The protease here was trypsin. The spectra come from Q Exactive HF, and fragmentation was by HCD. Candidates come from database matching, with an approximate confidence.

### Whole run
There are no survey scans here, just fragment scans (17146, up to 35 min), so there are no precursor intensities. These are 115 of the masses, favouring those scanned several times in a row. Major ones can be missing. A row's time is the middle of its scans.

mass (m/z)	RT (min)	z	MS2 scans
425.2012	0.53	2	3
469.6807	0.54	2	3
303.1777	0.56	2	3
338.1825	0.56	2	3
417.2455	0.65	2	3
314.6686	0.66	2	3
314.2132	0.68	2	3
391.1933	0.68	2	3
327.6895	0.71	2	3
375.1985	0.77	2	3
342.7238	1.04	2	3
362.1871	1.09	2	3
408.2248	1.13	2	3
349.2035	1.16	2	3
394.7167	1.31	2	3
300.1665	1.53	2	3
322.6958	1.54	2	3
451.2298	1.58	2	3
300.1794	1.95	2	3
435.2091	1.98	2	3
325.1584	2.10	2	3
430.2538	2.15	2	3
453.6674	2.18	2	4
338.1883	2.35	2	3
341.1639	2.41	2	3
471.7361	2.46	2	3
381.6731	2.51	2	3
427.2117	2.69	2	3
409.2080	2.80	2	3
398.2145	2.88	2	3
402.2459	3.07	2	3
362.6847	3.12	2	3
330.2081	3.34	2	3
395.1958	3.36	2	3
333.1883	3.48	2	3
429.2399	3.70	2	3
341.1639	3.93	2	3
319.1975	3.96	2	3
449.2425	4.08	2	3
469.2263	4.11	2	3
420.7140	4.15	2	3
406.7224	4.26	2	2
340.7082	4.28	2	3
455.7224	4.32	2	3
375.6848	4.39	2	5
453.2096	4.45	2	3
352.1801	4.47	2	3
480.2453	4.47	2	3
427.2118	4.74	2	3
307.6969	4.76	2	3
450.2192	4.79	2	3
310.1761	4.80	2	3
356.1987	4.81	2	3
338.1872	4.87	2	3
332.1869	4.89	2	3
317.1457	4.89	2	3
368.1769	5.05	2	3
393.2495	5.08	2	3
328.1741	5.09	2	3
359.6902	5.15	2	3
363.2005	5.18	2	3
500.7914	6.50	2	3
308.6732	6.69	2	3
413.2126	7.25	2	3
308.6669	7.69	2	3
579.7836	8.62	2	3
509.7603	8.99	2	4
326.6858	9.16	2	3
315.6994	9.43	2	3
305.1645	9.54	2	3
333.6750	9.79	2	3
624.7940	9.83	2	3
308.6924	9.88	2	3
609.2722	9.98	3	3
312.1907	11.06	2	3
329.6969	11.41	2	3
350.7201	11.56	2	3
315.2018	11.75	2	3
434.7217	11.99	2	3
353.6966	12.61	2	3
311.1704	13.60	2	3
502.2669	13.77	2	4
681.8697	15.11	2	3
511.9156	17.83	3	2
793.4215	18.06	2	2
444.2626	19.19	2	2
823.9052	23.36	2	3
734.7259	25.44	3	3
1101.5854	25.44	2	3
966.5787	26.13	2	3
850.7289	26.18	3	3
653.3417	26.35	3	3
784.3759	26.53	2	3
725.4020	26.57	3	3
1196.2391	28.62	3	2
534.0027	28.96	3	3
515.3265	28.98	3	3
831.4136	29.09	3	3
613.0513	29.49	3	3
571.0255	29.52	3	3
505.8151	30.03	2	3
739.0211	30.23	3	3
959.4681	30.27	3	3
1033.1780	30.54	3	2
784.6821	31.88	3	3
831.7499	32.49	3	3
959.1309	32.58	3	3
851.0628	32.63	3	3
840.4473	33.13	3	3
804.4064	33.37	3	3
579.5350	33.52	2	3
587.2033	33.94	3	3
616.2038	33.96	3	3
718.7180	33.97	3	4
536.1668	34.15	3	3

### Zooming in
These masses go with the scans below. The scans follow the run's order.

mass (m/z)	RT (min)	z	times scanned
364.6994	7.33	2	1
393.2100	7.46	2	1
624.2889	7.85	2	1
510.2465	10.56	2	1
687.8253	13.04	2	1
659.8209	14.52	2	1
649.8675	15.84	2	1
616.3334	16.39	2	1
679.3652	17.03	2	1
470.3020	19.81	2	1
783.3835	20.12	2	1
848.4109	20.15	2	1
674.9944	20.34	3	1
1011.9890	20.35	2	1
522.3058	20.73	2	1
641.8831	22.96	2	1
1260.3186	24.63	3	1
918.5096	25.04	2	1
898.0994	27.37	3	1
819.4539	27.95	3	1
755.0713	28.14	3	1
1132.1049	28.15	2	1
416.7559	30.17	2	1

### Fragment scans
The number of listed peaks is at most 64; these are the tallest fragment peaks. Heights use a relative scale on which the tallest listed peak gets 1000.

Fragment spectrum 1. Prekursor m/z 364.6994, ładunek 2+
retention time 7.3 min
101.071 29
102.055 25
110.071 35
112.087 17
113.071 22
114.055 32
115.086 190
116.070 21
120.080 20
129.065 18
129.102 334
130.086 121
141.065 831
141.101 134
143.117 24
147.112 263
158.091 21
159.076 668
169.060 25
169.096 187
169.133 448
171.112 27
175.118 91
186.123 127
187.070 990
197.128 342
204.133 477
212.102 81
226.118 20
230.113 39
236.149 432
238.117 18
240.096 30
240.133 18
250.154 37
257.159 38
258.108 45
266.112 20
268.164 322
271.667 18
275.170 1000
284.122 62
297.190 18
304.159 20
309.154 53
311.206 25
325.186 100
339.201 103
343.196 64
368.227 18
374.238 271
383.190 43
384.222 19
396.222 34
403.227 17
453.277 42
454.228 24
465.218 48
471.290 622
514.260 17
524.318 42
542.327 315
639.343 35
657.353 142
Candidates: {"ADAPVAGK": 0.99}
Matched peaks: y1 +K 147.11; y2 +G 204.13; y3 +A 275.17; y4 +V 374.24; y5 +P 471.29; y5++ 236.15; y6 +A 542.33; y6++ 271.67; y7 +D 657.35; b2 +AD 187.07; b3 +A 258.11; b5 +PV 454.23; y1-H2O 129.10; y1-NH3 130.09; y2-H2O 186.12; y3-H2O 257.16; y7-H2O 639.34; b2-H2O 169.06; b3-H2O 240.10; a2 159.08; a3 230.11; int. AG-CO 101.07; int. AG 129.07; int. AP-CO 141.10; int. VA-CO 143.12; int. AP 169.10; int. PV-CO 169.13; int. VA 171.11; int. PV 197.13; int. APV 268.16; int. DAP 284.12; int. PVAG 325.19; int. APVA 339.20; int. DAPV 383.19

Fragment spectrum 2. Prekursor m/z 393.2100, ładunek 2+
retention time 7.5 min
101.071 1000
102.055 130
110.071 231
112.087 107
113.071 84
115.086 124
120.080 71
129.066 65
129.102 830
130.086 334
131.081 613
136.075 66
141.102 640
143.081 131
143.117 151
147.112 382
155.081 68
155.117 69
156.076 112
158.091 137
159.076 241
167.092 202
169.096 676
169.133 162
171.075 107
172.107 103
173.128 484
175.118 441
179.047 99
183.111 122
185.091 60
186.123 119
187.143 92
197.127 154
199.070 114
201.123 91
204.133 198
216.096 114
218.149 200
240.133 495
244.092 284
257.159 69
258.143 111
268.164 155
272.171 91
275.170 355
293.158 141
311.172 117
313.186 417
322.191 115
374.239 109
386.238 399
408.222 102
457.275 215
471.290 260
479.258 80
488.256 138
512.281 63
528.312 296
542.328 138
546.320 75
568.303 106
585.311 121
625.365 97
Compared with scan 1, this peptide measures about 57.02 Da heavier. The peaks in common include scan 1's y1, y2, y3, y4, y5 and y6. Shifted by that mass: that scan's b2 to 244.09.
Candidates: {"[+57.0215]-ADAPVAGK": 0.85}
Matched peaks: y1 +K 147.11; y2 +G 204.13; y3 +A 275.17; y4 +V 374.24; y5 +P 471.29; y6 +A 542.33; b1 +[+57.0215]-A 129.07; b2 +D 244.09; y1-H2O 129.10; y1-NH3 130.09; y2-H2O 186.12; y3-H2O 257.16; y3-NH3 258.14; a1 101.07; a2 216.10; int. APV 268.16

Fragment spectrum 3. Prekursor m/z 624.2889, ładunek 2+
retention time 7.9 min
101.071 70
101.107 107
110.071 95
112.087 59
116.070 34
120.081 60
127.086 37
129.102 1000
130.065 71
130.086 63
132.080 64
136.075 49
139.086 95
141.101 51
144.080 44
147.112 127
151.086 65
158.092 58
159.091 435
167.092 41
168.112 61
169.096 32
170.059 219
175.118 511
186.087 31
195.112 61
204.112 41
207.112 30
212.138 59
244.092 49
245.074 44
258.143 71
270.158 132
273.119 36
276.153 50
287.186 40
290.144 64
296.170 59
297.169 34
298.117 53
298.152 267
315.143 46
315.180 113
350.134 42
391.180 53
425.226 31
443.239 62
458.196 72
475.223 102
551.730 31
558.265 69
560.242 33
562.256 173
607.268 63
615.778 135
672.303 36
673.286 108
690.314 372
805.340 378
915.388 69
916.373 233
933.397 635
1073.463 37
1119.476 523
Candidates: {"KWQDQSGQDR": 0.99}
Matched peaks: y1 +R 175.12; y2 +D 290.14; y4 +GQ 475.22; y5 +S 562.26; y6 +Q 690.31; y7 +D 805.34; y8 +Q 933.40; y9 +W 1119.48; y9++ 560.24; b2 +KW 315.18; b3 +Q 443.24; b4 +D 558.27; b9 1073.46; y1-NH3 158.09; y2-NH3 273.12; y4-NH3 458.20; y6-H2O 672.30; y6-NH3 673.29; y8-H2O 915.39; y8-NH3 916.37; y9-NH3++ 551.73; b2-H2O 297.17; b2-NH3 298.15; b3-H2O 425.23; a1 101.11; a2 287.19; precursor-NH3++ 615.78; int. GQ 186.09; int. QD 244.09; int. WQ 315.14; imm. Q 101.07; imm. R-NH3 112.09; imm. W 159.09

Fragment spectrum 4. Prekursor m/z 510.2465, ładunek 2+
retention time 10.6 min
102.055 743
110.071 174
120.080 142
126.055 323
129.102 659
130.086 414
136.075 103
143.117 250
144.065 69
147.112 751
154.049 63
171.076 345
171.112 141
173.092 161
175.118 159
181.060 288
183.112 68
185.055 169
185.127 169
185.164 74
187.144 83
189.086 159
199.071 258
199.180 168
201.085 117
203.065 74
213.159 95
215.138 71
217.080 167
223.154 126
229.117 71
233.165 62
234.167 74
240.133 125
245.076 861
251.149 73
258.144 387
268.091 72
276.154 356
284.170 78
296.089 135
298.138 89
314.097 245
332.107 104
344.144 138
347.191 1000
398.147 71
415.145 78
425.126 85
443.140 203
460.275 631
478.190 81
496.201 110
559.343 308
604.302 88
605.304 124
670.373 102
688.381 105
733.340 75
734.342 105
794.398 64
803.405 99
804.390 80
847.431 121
Candidates: {"ESDEVIAEK": 0.99}
Matched peaks: y1 +K 147.11; y2 +E 276.15; y3 +A 347.19; y4 +I 460.28; y5 +V 559.34; y6 +E 688.38; y7 +D 803.41; b2 +ES 217.08; b3 +D 332.11; y1-H2O 129.10; y1-NH3 130.09; y2-H2O 258.14; y6-H2O 670.37; b2-H2O 199.07; b3-H2O 314.10; b4-H2O 443.14; a1 102.06; a2 189.09; int. AE-CO 173.09; int. SD-H2O 185.06; int. IA 185.13; int. VI-CO 185.16; int. AE 201.09; int. SD 203.07; int. VI 213.16; int. EV 229.12; int. DE 245.08; int. DEV 344.14

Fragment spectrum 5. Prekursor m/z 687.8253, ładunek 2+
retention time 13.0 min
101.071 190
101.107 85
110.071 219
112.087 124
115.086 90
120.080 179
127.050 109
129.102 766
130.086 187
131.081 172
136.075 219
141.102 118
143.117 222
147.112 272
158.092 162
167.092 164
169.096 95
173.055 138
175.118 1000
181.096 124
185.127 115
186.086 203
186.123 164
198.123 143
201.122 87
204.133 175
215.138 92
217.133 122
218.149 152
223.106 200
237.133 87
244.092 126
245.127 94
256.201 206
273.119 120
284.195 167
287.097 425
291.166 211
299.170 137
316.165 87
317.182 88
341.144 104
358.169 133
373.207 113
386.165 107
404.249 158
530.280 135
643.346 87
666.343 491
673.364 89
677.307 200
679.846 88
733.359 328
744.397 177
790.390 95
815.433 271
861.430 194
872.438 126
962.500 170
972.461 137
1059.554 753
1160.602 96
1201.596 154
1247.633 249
Candidates: {"N[+0.9840]GNVQAITQDDAK": 0.98}
Matched peaks: y1 +K 147.11; y2 +A 218.15; y6 677.31; y7 +I 790.39; y8 +A 861.43; b2 +N[+0.9840]G 173.06; b3 +N 287.10; b4 +V 386.17; y1-H2O 129.10; y1-NH3 130.09; y2-NH3 201.12; y9-NH3 972.46; a4 358.17; imm. Q 101.07; imm. K 101.11

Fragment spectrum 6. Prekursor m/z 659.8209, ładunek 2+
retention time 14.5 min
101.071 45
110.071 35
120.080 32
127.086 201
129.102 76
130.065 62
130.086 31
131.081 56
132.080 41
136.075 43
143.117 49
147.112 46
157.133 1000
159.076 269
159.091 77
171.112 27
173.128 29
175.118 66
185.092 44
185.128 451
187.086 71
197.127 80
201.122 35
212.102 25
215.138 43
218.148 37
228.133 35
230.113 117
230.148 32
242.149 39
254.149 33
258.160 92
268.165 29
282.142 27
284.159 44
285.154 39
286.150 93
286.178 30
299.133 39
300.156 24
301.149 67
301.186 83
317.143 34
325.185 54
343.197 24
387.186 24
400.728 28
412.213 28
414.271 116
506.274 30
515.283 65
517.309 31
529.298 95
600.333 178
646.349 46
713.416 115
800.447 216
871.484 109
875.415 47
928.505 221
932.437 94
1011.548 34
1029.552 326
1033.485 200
Candidates: {"VWTGGGDEAALSR": 0.90}
Matched peaks: y1 +R 175.12; y5 517.31; y6 +E 646.35; y9 +GGD 875.42; y10 +G 932.44; y11 +T 1033.49; b2 +VW 286.15; a2 258.16; imm. W 159.09

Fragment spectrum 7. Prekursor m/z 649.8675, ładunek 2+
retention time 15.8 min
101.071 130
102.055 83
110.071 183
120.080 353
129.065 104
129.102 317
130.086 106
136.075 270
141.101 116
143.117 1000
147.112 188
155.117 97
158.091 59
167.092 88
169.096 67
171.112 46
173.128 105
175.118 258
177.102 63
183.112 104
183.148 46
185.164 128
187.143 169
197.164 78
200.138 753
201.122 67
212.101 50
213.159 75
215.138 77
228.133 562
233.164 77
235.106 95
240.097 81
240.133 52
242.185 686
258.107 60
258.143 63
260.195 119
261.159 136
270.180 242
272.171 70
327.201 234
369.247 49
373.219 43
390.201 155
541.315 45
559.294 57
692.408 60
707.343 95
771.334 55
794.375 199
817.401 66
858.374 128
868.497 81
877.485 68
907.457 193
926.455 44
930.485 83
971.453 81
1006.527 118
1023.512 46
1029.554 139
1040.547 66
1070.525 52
Candidates: {"[+57.0215]-LVVLNAQEVEK": 0.70}
Matched peaks: y1 +K 147.11; y7 817.40; y8 +L 930.49; y9 +V 1029.55; b1 +[+57.0215]-L 171.11; b2 +V 270.18; b3 +V 369.25; y1-H2O 129.10; y1-NH3 130.09; y2-H2O 258.14; a1 143.12; a2 242.19; int. VLN 327.20; imm. Q 101.07; imm. E 102.06

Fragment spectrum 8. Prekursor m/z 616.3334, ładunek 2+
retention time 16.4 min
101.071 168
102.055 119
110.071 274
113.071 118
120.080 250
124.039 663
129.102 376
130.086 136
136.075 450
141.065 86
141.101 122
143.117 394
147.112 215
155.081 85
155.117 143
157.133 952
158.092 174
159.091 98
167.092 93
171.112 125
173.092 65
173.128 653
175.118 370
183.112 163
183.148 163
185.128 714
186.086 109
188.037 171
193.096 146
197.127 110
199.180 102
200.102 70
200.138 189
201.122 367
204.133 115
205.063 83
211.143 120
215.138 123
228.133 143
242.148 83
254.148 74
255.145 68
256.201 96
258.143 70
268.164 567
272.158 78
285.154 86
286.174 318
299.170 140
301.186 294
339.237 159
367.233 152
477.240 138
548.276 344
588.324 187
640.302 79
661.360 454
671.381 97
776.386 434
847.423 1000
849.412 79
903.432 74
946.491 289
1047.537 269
Candidates: {"ALTVADIANTSR": 0.99}
Matched peaks: y1 +R 175.12; y4 +NTS 477.24; y5 +A 548.28; y6 +I 661.36; y7 +D 776.39; y8 +A 847.42; y9 +V 946.49; y10 +T 1047.54; b2 +AL 185.13; b3 +T 286.17; y1-NH3 158.09; b3-H2O 268.16; b4-H2O 367.23; a2 157.13; int. VA-CO 143.12; int. VA 171.11; int. TV-CO 173.13; int. TV-H2O 183.11; int. AN 186.09; int. LT-H2O 197.13; int. TV 201.12; int. LT 215.14; int. TVA-H2O 254.15; int. TVA 272.16; int. IAN 299.17

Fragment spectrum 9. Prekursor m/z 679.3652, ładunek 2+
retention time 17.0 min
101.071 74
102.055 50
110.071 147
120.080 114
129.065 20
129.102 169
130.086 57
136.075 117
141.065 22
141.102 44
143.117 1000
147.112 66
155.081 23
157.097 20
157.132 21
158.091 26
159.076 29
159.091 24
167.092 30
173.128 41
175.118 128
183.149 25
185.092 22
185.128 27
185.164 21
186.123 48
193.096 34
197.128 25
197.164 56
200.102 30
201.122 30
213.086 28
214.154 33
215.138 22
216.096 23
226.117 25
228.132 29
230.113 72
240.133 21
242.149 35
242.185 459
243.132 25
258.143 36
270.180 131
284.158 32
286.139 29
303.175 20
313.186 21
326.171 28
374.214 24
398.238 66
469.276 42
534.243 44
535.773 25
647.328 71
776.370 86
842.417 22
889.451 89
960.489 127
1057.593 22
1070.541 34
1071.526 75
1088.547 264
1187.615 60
Candidates: {"[+57.0215]-IVQALELC[+57.0215]AQR": 0.85}
Matched peaks: y1 +R 175.12; y2 +Q 303.18; y3 +A 374.21; y4 +C[+57.0215] 534.24; y5 +L 647.33; y6 +E 776.37; y7 +L 889.45; y8 +A 960.49; y9 +Q 1088.55; y10 +V 1187.62; b2 +[+57.0215]-IV 270.18; b3 +Q 398.24; b4 +A 469.28; y1-NH3 158.09; y9-H2O 1070.54; y9-NH3 1071.53; y9-H2O++ 535.77; a1 143.12; a2 242.19; int. AL-CO 157.13; int. AL 185.13; int. QA 200.10; int. LE-CO 215.14; int. VQ 228.13; int. LE 243.13; int. QAL 313.19; imm. Q 101.07; imm. E 102.06

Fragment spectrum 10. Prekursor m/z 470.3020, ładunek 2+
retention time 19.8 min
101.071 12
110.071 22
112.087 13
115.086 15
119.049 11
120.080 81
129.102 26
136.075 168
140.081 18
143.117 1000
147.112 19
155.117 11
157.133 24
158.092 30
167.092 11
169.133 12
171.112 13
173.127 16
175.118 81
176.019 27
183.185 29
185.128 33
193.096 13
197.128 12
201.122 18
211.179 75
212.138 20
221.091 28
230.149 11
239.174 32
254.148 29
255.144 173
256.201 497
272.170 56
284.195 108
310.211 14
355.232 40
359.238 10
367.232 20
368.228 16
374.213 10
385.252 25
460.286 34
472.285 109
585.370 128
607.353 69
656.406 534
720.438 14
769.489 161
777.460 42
Candidates: {"GLLALPSLR": 0.95}
Matched peaks: y1 +R 175.12; y4 +PSL 472.29; y5 +L 585.37; y6 +A 656.41; y7 +L 769.49; y7++ 385.25; b2 +GL 171.11; b3 +L 284.20; b4 +A 355.23; y1-NH3 158.09; a2 143.12; a3 256.20; int. LA-CO 157.13; int. SL-CO 173.13; int. LA 185.13; int. SL 201.12; imm. R-NH3 112.09

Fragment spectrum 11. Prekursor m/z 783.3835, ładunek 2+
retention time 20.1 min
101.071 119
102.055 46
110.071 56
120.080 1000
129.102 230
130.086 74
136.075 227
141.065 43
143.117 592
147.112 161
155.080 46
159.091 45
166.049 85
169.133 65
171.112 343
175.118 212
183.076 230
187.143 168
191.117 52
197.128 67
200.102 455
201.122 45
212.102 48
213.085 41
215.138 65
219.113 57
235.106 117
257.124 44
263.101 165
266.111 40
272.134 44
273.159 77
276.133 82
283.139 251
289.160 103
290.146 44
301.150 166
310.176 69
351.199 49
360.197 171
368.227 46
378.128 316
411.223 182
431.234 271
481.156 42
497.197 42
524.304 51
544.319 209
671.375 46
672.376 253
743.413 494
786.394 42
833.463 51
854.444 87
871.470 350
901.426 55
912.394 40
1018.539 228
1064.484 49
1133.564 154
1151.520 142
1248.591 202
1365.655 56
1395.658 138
Candidates: {"AVFDDFQAQLAANR": 0.99}
Matched peaks: y1 +R 175.12; y2 +N 289.16; y3 +A 360.20; y4 +A 431.23; y5 +L 544.32; y6 +Q 672.38; y7 +A 743.41; y8 +Q 871.47; y9 +F 1018.54; y10 +D 1133.56; y11 +D 1248.59; y12 +F 1395.66; b2 +AV 171.11; y2-NH3 272.13; y8-NH3 854.44; a2 143.12; int. QA 200.10; int. FD-CO 235.11; int. AAN 257.12; int. FD 263.10; int. FQ 276.13; int. FDD 378.13; imm. Q 101.07; imm. F 120.08

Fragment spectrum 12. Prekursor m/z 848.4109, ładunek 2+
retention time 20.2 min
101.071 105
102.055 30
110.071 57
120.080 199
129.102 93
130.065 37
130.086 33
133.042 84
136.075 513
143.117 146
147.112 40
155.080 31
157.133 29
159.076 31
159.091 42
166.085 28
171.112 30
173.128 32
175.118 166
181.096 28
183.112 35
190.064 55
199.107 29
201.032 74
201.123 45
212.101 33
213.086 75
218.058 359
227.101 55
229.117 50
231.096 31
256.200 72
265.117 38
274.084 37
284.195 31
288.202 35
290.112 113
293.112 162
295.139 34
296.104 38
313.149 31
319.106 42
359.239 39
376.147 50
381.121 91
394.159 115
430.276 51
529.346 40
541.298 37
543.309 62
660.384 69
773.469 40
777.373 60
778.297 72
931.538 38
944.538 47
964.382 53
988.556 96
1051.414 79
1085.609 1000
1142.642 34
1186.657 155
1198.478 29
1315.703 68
Candidates: {"GC[+57.0215]YETPGGTIMVAALR": 0.99}
Matched peaks: y1 +R 175.12; y2 +L 288.20; y3 +A 359.24; y4 +A 430.28; y5 +V 529.35; y6 +M 660.38; y7 +I 773.47; y9 +GT 931.54; y10 +G 988.56; y11 +P 1085.61; y11++ 543.31; y12 +T 1186.66; y13 +E 1315.70; b2 +GC[+57.0215] 218.06; b3 +Y 381.12; a2 190.06; int. VA-CO 143.12; int. PG 155.08; int. GT 159.08; int. VA 171.11; int. TP-H2O 181.10; int. TP 199.11; int. PGG 212.10; int. ET-H2O 213.09; int. ET 231.10; int. YE-CO 265.12; int. YE 293.11; int. TPGG 313.15; int. YET-H2O 376.15; int. YET 394.16; imm. E 102.06; imm. C(cam) 133.04; imm. Y 136.08

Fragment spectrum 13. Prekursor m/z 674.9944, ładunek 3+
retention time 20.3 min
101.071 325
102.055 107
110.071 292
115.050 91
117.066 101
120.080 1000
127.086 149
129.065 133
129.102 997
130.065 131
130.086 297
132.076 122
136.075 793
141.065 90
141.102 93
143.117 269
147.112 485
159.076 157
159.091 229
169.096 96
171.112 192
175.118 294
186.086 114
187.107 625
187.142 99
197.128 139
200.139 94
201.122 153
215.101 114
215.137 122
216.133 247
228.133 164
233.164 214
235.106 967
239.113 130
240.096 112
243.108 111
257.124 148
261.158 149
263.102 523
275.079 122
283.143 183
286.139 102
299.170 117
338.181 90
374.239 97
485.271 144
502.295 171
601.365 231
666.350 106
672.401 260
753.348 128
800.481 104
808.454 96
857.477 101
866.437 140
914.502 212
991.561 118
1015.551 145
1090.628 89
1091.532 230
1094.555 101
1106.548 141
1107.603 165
Candidates: {"DFVNC[+57.0215]MGALTGGQAVQQVK": 0.99}
Matched peaks: y1 +K 147.11; y3 +QV 374.24; y4 +Q 502.30; y5 +V 601.37; y6 +A 672.40; y8 +GQ 857.48; y9 +G 914.50; y10 +T 1015.55; b2 +DF 263.10; y1-H2O 129.10; y1-NH3 130.09; y4-NH3 485.27; a2 235.11; int. GGQ 243.11; int. GQA 257.12; int. QAV 299.17; imm. Q 101.07; imm. F 120.08

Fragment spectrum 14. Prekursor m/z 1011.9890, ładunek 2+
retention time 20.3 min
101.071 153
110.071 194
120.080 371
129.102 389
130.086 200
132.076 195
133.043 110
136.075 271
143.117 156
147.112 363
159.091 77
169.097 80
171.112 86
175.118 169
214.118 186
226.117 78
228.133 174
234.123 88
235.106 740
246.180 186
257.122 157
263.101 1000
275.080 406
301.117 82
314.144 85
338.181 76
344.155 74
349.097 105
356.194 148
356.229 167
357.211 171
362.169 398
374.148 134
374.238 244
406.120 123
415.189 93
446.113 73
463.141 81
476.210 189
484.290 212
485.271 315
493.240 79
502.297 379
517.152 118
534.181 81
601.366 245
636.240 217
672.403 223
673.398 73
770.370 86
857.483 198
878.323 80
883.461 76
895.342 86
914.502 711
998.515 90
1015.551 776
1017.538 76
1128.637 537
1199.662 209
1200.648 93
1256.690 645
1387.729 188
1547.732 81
The same neutral mass as scan 13, in a different charge state and at about the same time. Recurring here: that scan's y1, y3, y4, y5, y6, y8, y9 and y10.
Candidates: {"DFVNC[+57.0215]MGALTGGQAVQQVK": 0.99}
Matched peaks: y1 +K 147.11; y2 +V 246.18; y3 +Q 374.24; y4 +Q 502.30; y5 +V 601.37; y6 +A 672.40; y8 +GQ 857.48; y9 +G 914.50; y10 +T 1015.55; y11 +L 1128.64; y12 +A 1199.66; y13 +G 1256.69; y14 +M 1387.73; b2 +DF 263.10; b3 +V 362.17; b4 +N 476.21; b5 +C[+57.0215] 636.24; b8 +MGA 895.34; y1-H2O 129.10; y1-NH3 130.09; y3-H2O 356.23; y3-NH3 357.21; y4-NH3 485.27; y10-NH3 998.52; b3-H2O 344.16; b8-NH3 878.32; a2 235.11; int. AV-CO 143.12; int. AV 171.11; int. VN 214.12; int. VQ 228.13; int. QQ 257.12; int. NC[+57.0215] 275.08; int. GGQA 314.14; int. C[+57.0215]MG 349.10; int. VQQ 356.19; int. VNC[+57.0215] 374.15; int. NC[+57.0215]M 406.12; int. NC[+57.0215]MG 463.14; imm. Q 101.07; imm. F 120.08; imm. C(cam) 133.04

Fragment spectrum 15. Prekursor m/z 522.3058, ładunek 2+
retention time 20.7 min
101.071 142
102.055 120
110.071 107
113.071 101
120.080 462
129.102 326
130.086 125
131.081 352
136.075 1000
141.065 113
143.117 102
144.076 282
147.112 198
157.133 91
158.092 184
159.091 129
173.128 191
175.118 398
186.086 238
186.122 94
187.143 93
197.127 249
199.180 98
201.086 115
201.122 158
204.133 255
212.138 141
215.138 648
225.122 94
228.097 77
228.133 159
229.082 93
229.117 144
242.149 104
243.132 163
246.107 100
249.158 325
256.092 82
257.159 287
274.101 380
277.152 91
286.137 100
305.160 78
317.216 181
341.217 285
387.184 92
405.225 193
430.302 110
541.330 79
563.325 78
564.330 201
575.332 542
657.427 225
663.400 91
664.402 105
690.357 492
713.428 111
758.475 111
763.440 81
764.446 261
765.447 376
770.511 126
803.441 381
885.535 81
Candidates: {"[+57.0215]-TDIVQLLGK": 0.80}
Matched peaks: y1 +K 147.11; y2 +G 204.13; y3 +L 317.22; y4 +L 430.30; y6 +VQ 657.43; y7 +I 770.51; y8 +D 885.54; b2 +[+57.0215]-TD 274.10; b3 +I 387.18; y1-H2O 129.10; y1-NH3 130.09; y2-H2O 186.12; y5-NH3 541.33; b2-H2O 256.09; a1 131.08; a2 246.11; imm. Q 101.07

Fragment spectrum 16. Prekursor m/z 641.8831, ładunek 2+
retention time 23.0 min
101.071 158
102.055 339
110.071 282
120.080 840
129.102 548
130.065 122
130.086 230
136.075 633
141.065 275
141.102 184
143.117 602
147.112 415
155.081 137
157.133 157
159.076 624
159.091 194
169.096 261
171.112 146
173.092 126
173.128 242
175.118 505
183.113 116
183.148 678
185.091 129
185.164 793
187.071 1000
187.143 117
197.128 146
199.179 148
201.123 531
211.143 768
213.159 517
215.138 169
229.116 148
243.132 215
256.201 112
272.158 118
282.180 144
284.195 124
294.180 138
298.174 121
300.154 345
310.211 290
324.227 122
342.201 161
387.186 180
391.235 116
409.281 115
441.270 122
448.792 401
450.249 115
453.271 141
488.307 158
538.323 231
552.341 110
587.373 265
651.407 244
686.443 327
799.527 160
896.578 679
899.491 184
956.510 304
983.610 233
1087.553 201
Candidates: {"GELSPLVVELVK": 0.99}
Matched peaks: y1 +K 147.11; y4 +ELV 488.31; y5 +V 587.37; y6 +V 686.44; y7 +L 799.53; y8 +P 896.58; y8++ 448.79; y9 +S 983.61; b2 +GE 187.07; b3 +L 300.15; b4 +S 387.19; y1-H2O 129.10; y1-NH3 130.09; a2 159.08; a3 272.16; int. LSP 298.17; int. PLV 310.21; int. VEL 342.20; int. PLVV 409.28; int. LVVE 441.27; int. PLVVE 538.32; int. PLVVEL 651.41; imm. E 102.06

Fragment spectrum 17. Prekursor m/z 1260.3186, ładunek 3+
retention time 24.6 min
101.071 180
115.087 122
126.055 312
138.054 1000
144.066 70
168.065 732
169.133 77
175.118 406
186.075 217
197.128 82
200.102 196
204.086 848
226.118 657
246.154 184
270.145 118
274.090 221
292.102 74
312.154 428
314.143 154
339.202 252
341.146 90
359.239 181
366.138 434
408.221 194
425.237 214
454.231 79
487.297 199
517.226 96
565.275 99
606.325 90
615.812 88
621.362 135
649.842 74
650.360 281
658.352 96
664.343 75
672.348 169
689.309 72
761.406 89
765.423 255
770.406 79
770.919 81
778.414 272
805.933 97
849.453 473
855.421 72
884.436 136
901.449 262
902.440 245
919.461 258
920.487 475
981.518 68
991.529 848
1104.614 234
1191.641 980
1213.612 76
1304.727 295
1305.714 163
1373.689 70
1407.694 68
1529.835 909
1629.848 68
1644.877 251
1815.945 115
Candidates: {"QANPAM[+15.9949]KGPIPVDLLTASGSGLDPQISLAAAQYQLAR": 0.90}
Matched peaks: y1 +R 175.12; y2 +A 246.15; y3 +L 359.24; y4 +Q 487.30; y5 +Y 650.36; y6 +Q 778.41; y7 +A 849.45; y8 +A 920.49; y9 +A 991.53; y10 +L 1104.61; y11 +S 1191.64; y12 +I 1304.73; y14 +PQ 1529.84; y14++ 765.42; y15 +D 1644.88; b2 +QA 200.10; b3 +N 314.14; a1 101.07; int. PV-CO 169.13; int. PV 197.13; int. PQ 226.12; int. PVD 312.15; int. PQI 339.20; int. DPQ 341.15; int. IPVD 425.24; int. LDPQ 454.23

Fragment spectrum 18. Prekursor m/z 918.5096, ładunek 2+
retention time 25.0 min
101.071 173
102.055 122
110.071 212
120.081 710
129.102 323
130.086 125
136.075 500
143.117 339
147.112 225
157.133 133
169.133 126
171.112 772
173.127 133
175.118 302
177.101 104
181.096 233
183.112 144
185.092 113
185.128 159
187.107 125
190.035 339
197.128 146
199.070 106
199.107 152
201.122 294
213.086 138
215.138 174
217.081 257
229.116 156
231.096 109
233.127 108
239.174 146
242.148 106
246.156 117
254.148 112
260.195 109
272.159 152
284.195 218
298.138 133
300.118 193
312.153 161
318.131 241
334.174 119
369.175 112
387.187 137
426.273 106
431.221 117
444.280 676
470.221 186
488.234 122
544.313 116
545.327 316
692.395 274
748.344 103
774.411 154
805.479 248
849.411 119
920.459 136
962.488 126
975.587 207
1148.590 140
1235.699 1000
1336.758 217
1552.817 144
Candidates: {"VAISETPYGLLFTPSLK": 0.99}
Matched peaks: y1 +K 147.11; y2 +L 260.20; y4 +PS 444.28; y5 +T 545.33; y6 +F 692.40; y7 +L 805.48; y9 +GL 975.59; y11 +PY 1235.70; y12 +T 1336.76; y14 +SE 1552.82; b2 +VA 171.11; b3 +I 284.20; y1-H2O 129.10; y1-NH3 130.09; y4-H2O 426.27; a2 143.12; int. AI-CO 157.13; int. IS-CO 173.13; int. TP-H2O 181.10; int. IS-H2O 183.11; int. PS 185.09; int. AI 185.13; int. SE-H2O 199.07; int. TP 199.11; int. IS 201.12; int. ET-H2O 213.09; int. SE 217.08; int. ET 231.10; int. AIS-H2O 254.15; int. AIS 272.16; int. SET-H2O 300.12; int. SET 318.13; int. YGL 334.17; int. PYGLL 544.31; imm. E 102.06; imm. F 120.08; imm. Y 136.08

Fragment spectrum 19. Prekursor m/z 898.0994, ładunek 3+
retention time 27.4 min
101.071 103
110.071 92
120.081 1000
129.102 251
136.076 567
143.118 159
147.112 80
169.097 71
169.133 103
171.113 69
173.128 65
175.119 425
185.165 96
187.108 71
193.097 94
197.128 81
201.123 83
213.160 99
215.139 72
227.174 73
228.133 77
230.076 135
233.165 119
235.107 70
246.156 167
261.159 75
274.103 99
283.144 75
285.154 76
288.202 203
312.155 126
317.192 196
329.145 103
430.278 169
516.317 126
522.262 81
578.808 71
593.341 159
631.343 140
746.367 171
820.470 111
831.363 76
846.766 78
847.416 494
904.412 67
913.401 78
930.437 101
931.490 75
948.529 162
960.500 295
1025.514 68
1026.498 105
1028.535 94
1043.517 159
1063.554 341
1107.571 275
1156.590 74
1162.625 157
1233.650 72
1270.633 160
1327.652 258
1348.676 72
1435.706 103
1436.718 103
Candidates: {"DFKNDGNLFGGSIGYFLTDDVELR": 0.90}
Matched peaks: y1 +R 175.12; y2 +L 288.20; y4 +VE 516.32; y5 +D 631.34; y6 +D 746.37; y7 +T 847.42; y8 +L 960.50; y9 +F 1107.57; y10 +Y 1270.63; y11 +G 1327.65; b8 904.41; a2 235.11; int. IG-CO 143.12; int. IG 171.11; int. SI-CO 173.13; int. LT-H2O 197.13; int. SI 201.12; int. LT 215.14; int. NL 228.13; int. ND 230.08; int. LF-CO 233.17; int. LF 261.16; int. GNL 285.15; imm. F 120.08; imm. Y 136.08

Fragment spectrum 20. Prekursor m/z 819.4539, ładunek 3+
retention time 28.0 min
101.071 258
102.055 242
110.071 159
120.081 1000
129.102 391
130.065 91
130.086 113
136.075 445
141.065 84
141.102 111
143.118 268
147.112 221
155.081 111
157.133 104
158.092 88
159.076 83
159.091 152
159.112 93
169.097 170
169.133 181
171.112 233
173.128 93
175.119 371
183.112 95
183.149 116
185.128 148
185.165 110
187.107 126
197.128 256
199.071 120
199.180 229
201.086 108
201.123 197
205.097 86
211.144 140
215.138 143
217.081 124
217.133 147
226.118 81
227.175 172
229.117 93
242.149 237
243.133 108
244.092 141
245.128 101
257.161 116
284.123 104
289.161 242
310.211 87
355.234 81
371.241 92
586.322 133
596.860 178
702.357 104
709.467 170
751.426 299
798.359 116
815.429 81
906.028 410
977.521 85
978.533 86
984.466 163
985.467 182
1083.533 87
Candidates: unassigned

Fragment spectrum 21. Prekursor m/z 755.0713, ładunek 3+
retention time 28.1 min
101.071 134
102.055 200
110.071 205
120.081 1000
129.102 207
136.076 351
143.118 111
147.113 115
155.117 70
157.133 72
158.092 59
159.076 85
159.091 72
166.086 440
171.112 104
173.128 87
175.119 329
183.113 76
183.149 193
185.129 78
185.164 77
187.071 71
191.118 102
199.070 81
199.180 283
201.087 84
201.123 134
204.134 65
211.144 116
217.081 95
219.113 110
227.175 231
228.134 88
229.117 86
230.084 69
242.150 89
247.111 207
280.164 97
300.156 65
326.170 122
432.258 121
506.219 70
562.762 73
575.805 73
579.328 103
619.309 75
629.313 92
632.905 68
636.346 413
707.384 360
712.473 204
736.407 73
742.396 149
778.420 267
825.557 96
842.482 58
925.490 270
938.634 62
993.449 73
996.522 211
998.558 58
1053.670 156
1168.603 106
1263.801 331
Candidates: {"LLADTDLPLSEVAFAAGFGSLR": 0.99}
Matched peaks: y1 +R 175.12; y4 +GSL 432.26; y5 +F 579.33; y6 +G 636.35; y7 +A 707.38; y8 +A 778.42; y9 +F 925.49; y10 +A 996.52; b2 +LL 227.18; b6 629.31; b7 +L 742.40; b11 1168.60; y1-NH3 158.09; a2 199.18; int. VA-CO 143.12; int. LA-CO 157.13; int. AD-CO 159.08; int. VA 171.11; int. LS-CO 173.13; int. LS-H2O 183.11; int. LP-CO 183.15; int. LA 185.13; int. AD 187.07; int. AF-CO 191.12; int. DT-H2O 199.07; int. LS 201.12; int. LP 211.14; int. DT 217.08; int. AF 219.11; int. DL 229.12; int. LAD 300.16; int. DLP 326.17; imm. E 102.06; imm. F 120.08

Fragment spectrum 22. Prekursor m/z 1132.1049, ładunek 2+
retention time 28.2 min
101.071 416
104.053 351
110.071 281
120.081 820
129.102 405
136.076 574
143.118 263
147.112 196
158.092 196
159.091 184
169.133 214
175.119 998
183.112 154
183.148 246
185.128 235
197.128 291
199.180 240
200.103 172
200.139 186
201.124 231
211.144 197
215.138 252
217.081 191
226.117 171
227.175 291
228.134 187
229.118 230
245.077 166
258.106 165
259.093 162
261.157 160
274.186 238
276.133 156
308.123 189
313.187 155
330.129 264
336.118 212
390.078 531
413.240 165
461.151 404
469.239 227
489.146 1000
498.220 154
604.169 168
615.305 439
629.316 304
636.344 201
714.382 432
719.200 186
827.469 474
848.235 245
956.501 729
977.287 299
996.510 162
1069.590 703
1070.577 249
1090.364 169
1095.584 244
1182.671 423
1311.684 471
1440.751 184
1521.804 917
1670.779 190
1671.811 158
The same neutral mass as scan 21, in a different charge state and at about the same time. The peaks in common include that scan's b2, b6, y1, y6 and y10.
Candidates: {"LLADTDLPLSEVAFAAGFGSLR": 0.90}
Matched peaks: y1 +R 175.12; y6 636.34; y10 996.51; y11 +V 1095.58; y13 +SE 1311.68; y15 +PL 1521.80; b2 +LL 227.18; b4 +AD 413.24; b6 +TD 629.32; y1-NH3 158.09; a2 199.18; int. AAG 200.10; int. AGF 276.13; imm. F 120.08

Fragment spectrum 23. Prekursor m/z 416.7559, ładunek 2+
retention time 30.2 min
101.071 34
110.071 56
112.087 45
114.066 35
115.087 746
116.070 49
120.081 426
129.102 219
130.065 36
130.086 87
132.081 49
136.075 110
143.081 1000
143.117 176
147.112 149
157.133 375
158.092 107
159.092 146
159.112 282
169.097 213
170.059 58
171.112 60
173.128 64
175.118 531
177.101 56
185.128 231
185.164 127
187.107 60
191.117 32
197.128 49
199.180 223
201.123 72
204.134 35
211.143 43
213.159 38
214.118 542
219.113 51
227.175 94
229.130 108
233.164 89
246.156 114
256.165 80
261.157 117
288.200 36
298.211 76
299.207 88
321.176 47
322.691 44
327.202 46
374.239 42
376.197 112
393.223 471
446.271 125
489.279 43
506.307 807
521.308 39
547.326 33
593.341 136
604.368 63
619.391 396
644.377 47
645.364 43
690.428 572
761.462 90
Candidates: {"AAALLFAR": 0.99}
Matched peaks: y1 +R 175.12; y2 +A 246.16; y3 +F 393.22; y4 +L 506.31; y5 +L 619.39; y6 +A 690.43; y7 +A 761.46; b2 +AA 143.08; b3 +A 214.12; b4 +L 327.20; y1-NH3 158.09; y2-NH3 229.13; y3-NH3 376.20; y4-NH3 489.28; a2 115.09; a4 299.21; int. AL-CO 157.13; int. AL 185.13; int. FA-CO 191.12; int. LL-CO 199.18; int. FA 219.11; int. LL 227.18; int. LF-CO 233.16; int. AAL 256.17; int. LF 261.16; int. ALL 298.21; imm. R-NH3 112.09; imm. F 120.08

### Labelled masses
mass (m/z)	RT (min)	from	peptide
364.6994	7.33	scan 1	ADAPVAGK
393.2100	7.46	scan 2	[+57.0215]-ADAPVAGK
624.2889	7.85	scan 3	KWQDQSGQDR
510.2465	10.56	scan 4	ESDEVIAEK
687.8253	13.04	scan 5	N[+0.9840]GNVQAITQDDAK
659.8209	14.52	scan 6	VWTGGGDEAALSR
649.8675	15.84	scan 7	[+57.0215]-LVVLNAQEVEK (uncertain)
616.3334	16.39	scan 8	ALTVADIANTSR
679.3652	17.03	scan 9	[+57.0215]-IVQALELC[+57.0215]AQR
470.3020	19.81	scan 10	GLLALPSLR
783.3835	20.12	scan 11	AVFDDFQAQLAANR
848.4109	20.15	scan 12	GC[+57.0215]YETPGGTIMVAALR
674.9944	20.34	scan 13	DFVNC[+57.0215]MGALTGGQAVQQVK
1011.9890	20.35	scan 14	DFVNC[+57.0215]MGALTGGQAVQQVK
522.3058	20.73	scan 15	[+57.0215]-TDIVQLLGK (uncertain)
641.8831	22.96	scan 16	GELSPLVVELVK
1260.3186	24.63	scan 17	QANPAM[+15.9949]KGPIPVDLLTASGSGLDPQISLAAAQYQLAR
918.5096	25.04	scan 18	VAISETPYGLLFTPSLK
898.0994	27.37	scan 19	DFKNDGNLFGGSIGYFLTDDVELR
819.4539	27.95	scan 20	unknown
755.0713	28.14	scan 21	LLADTDLPLSEVAFAAGFGSLR
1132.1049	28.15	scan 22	LLADTDLPLSEVAFAAGFGSLR
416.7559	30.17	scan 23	AAALLFAR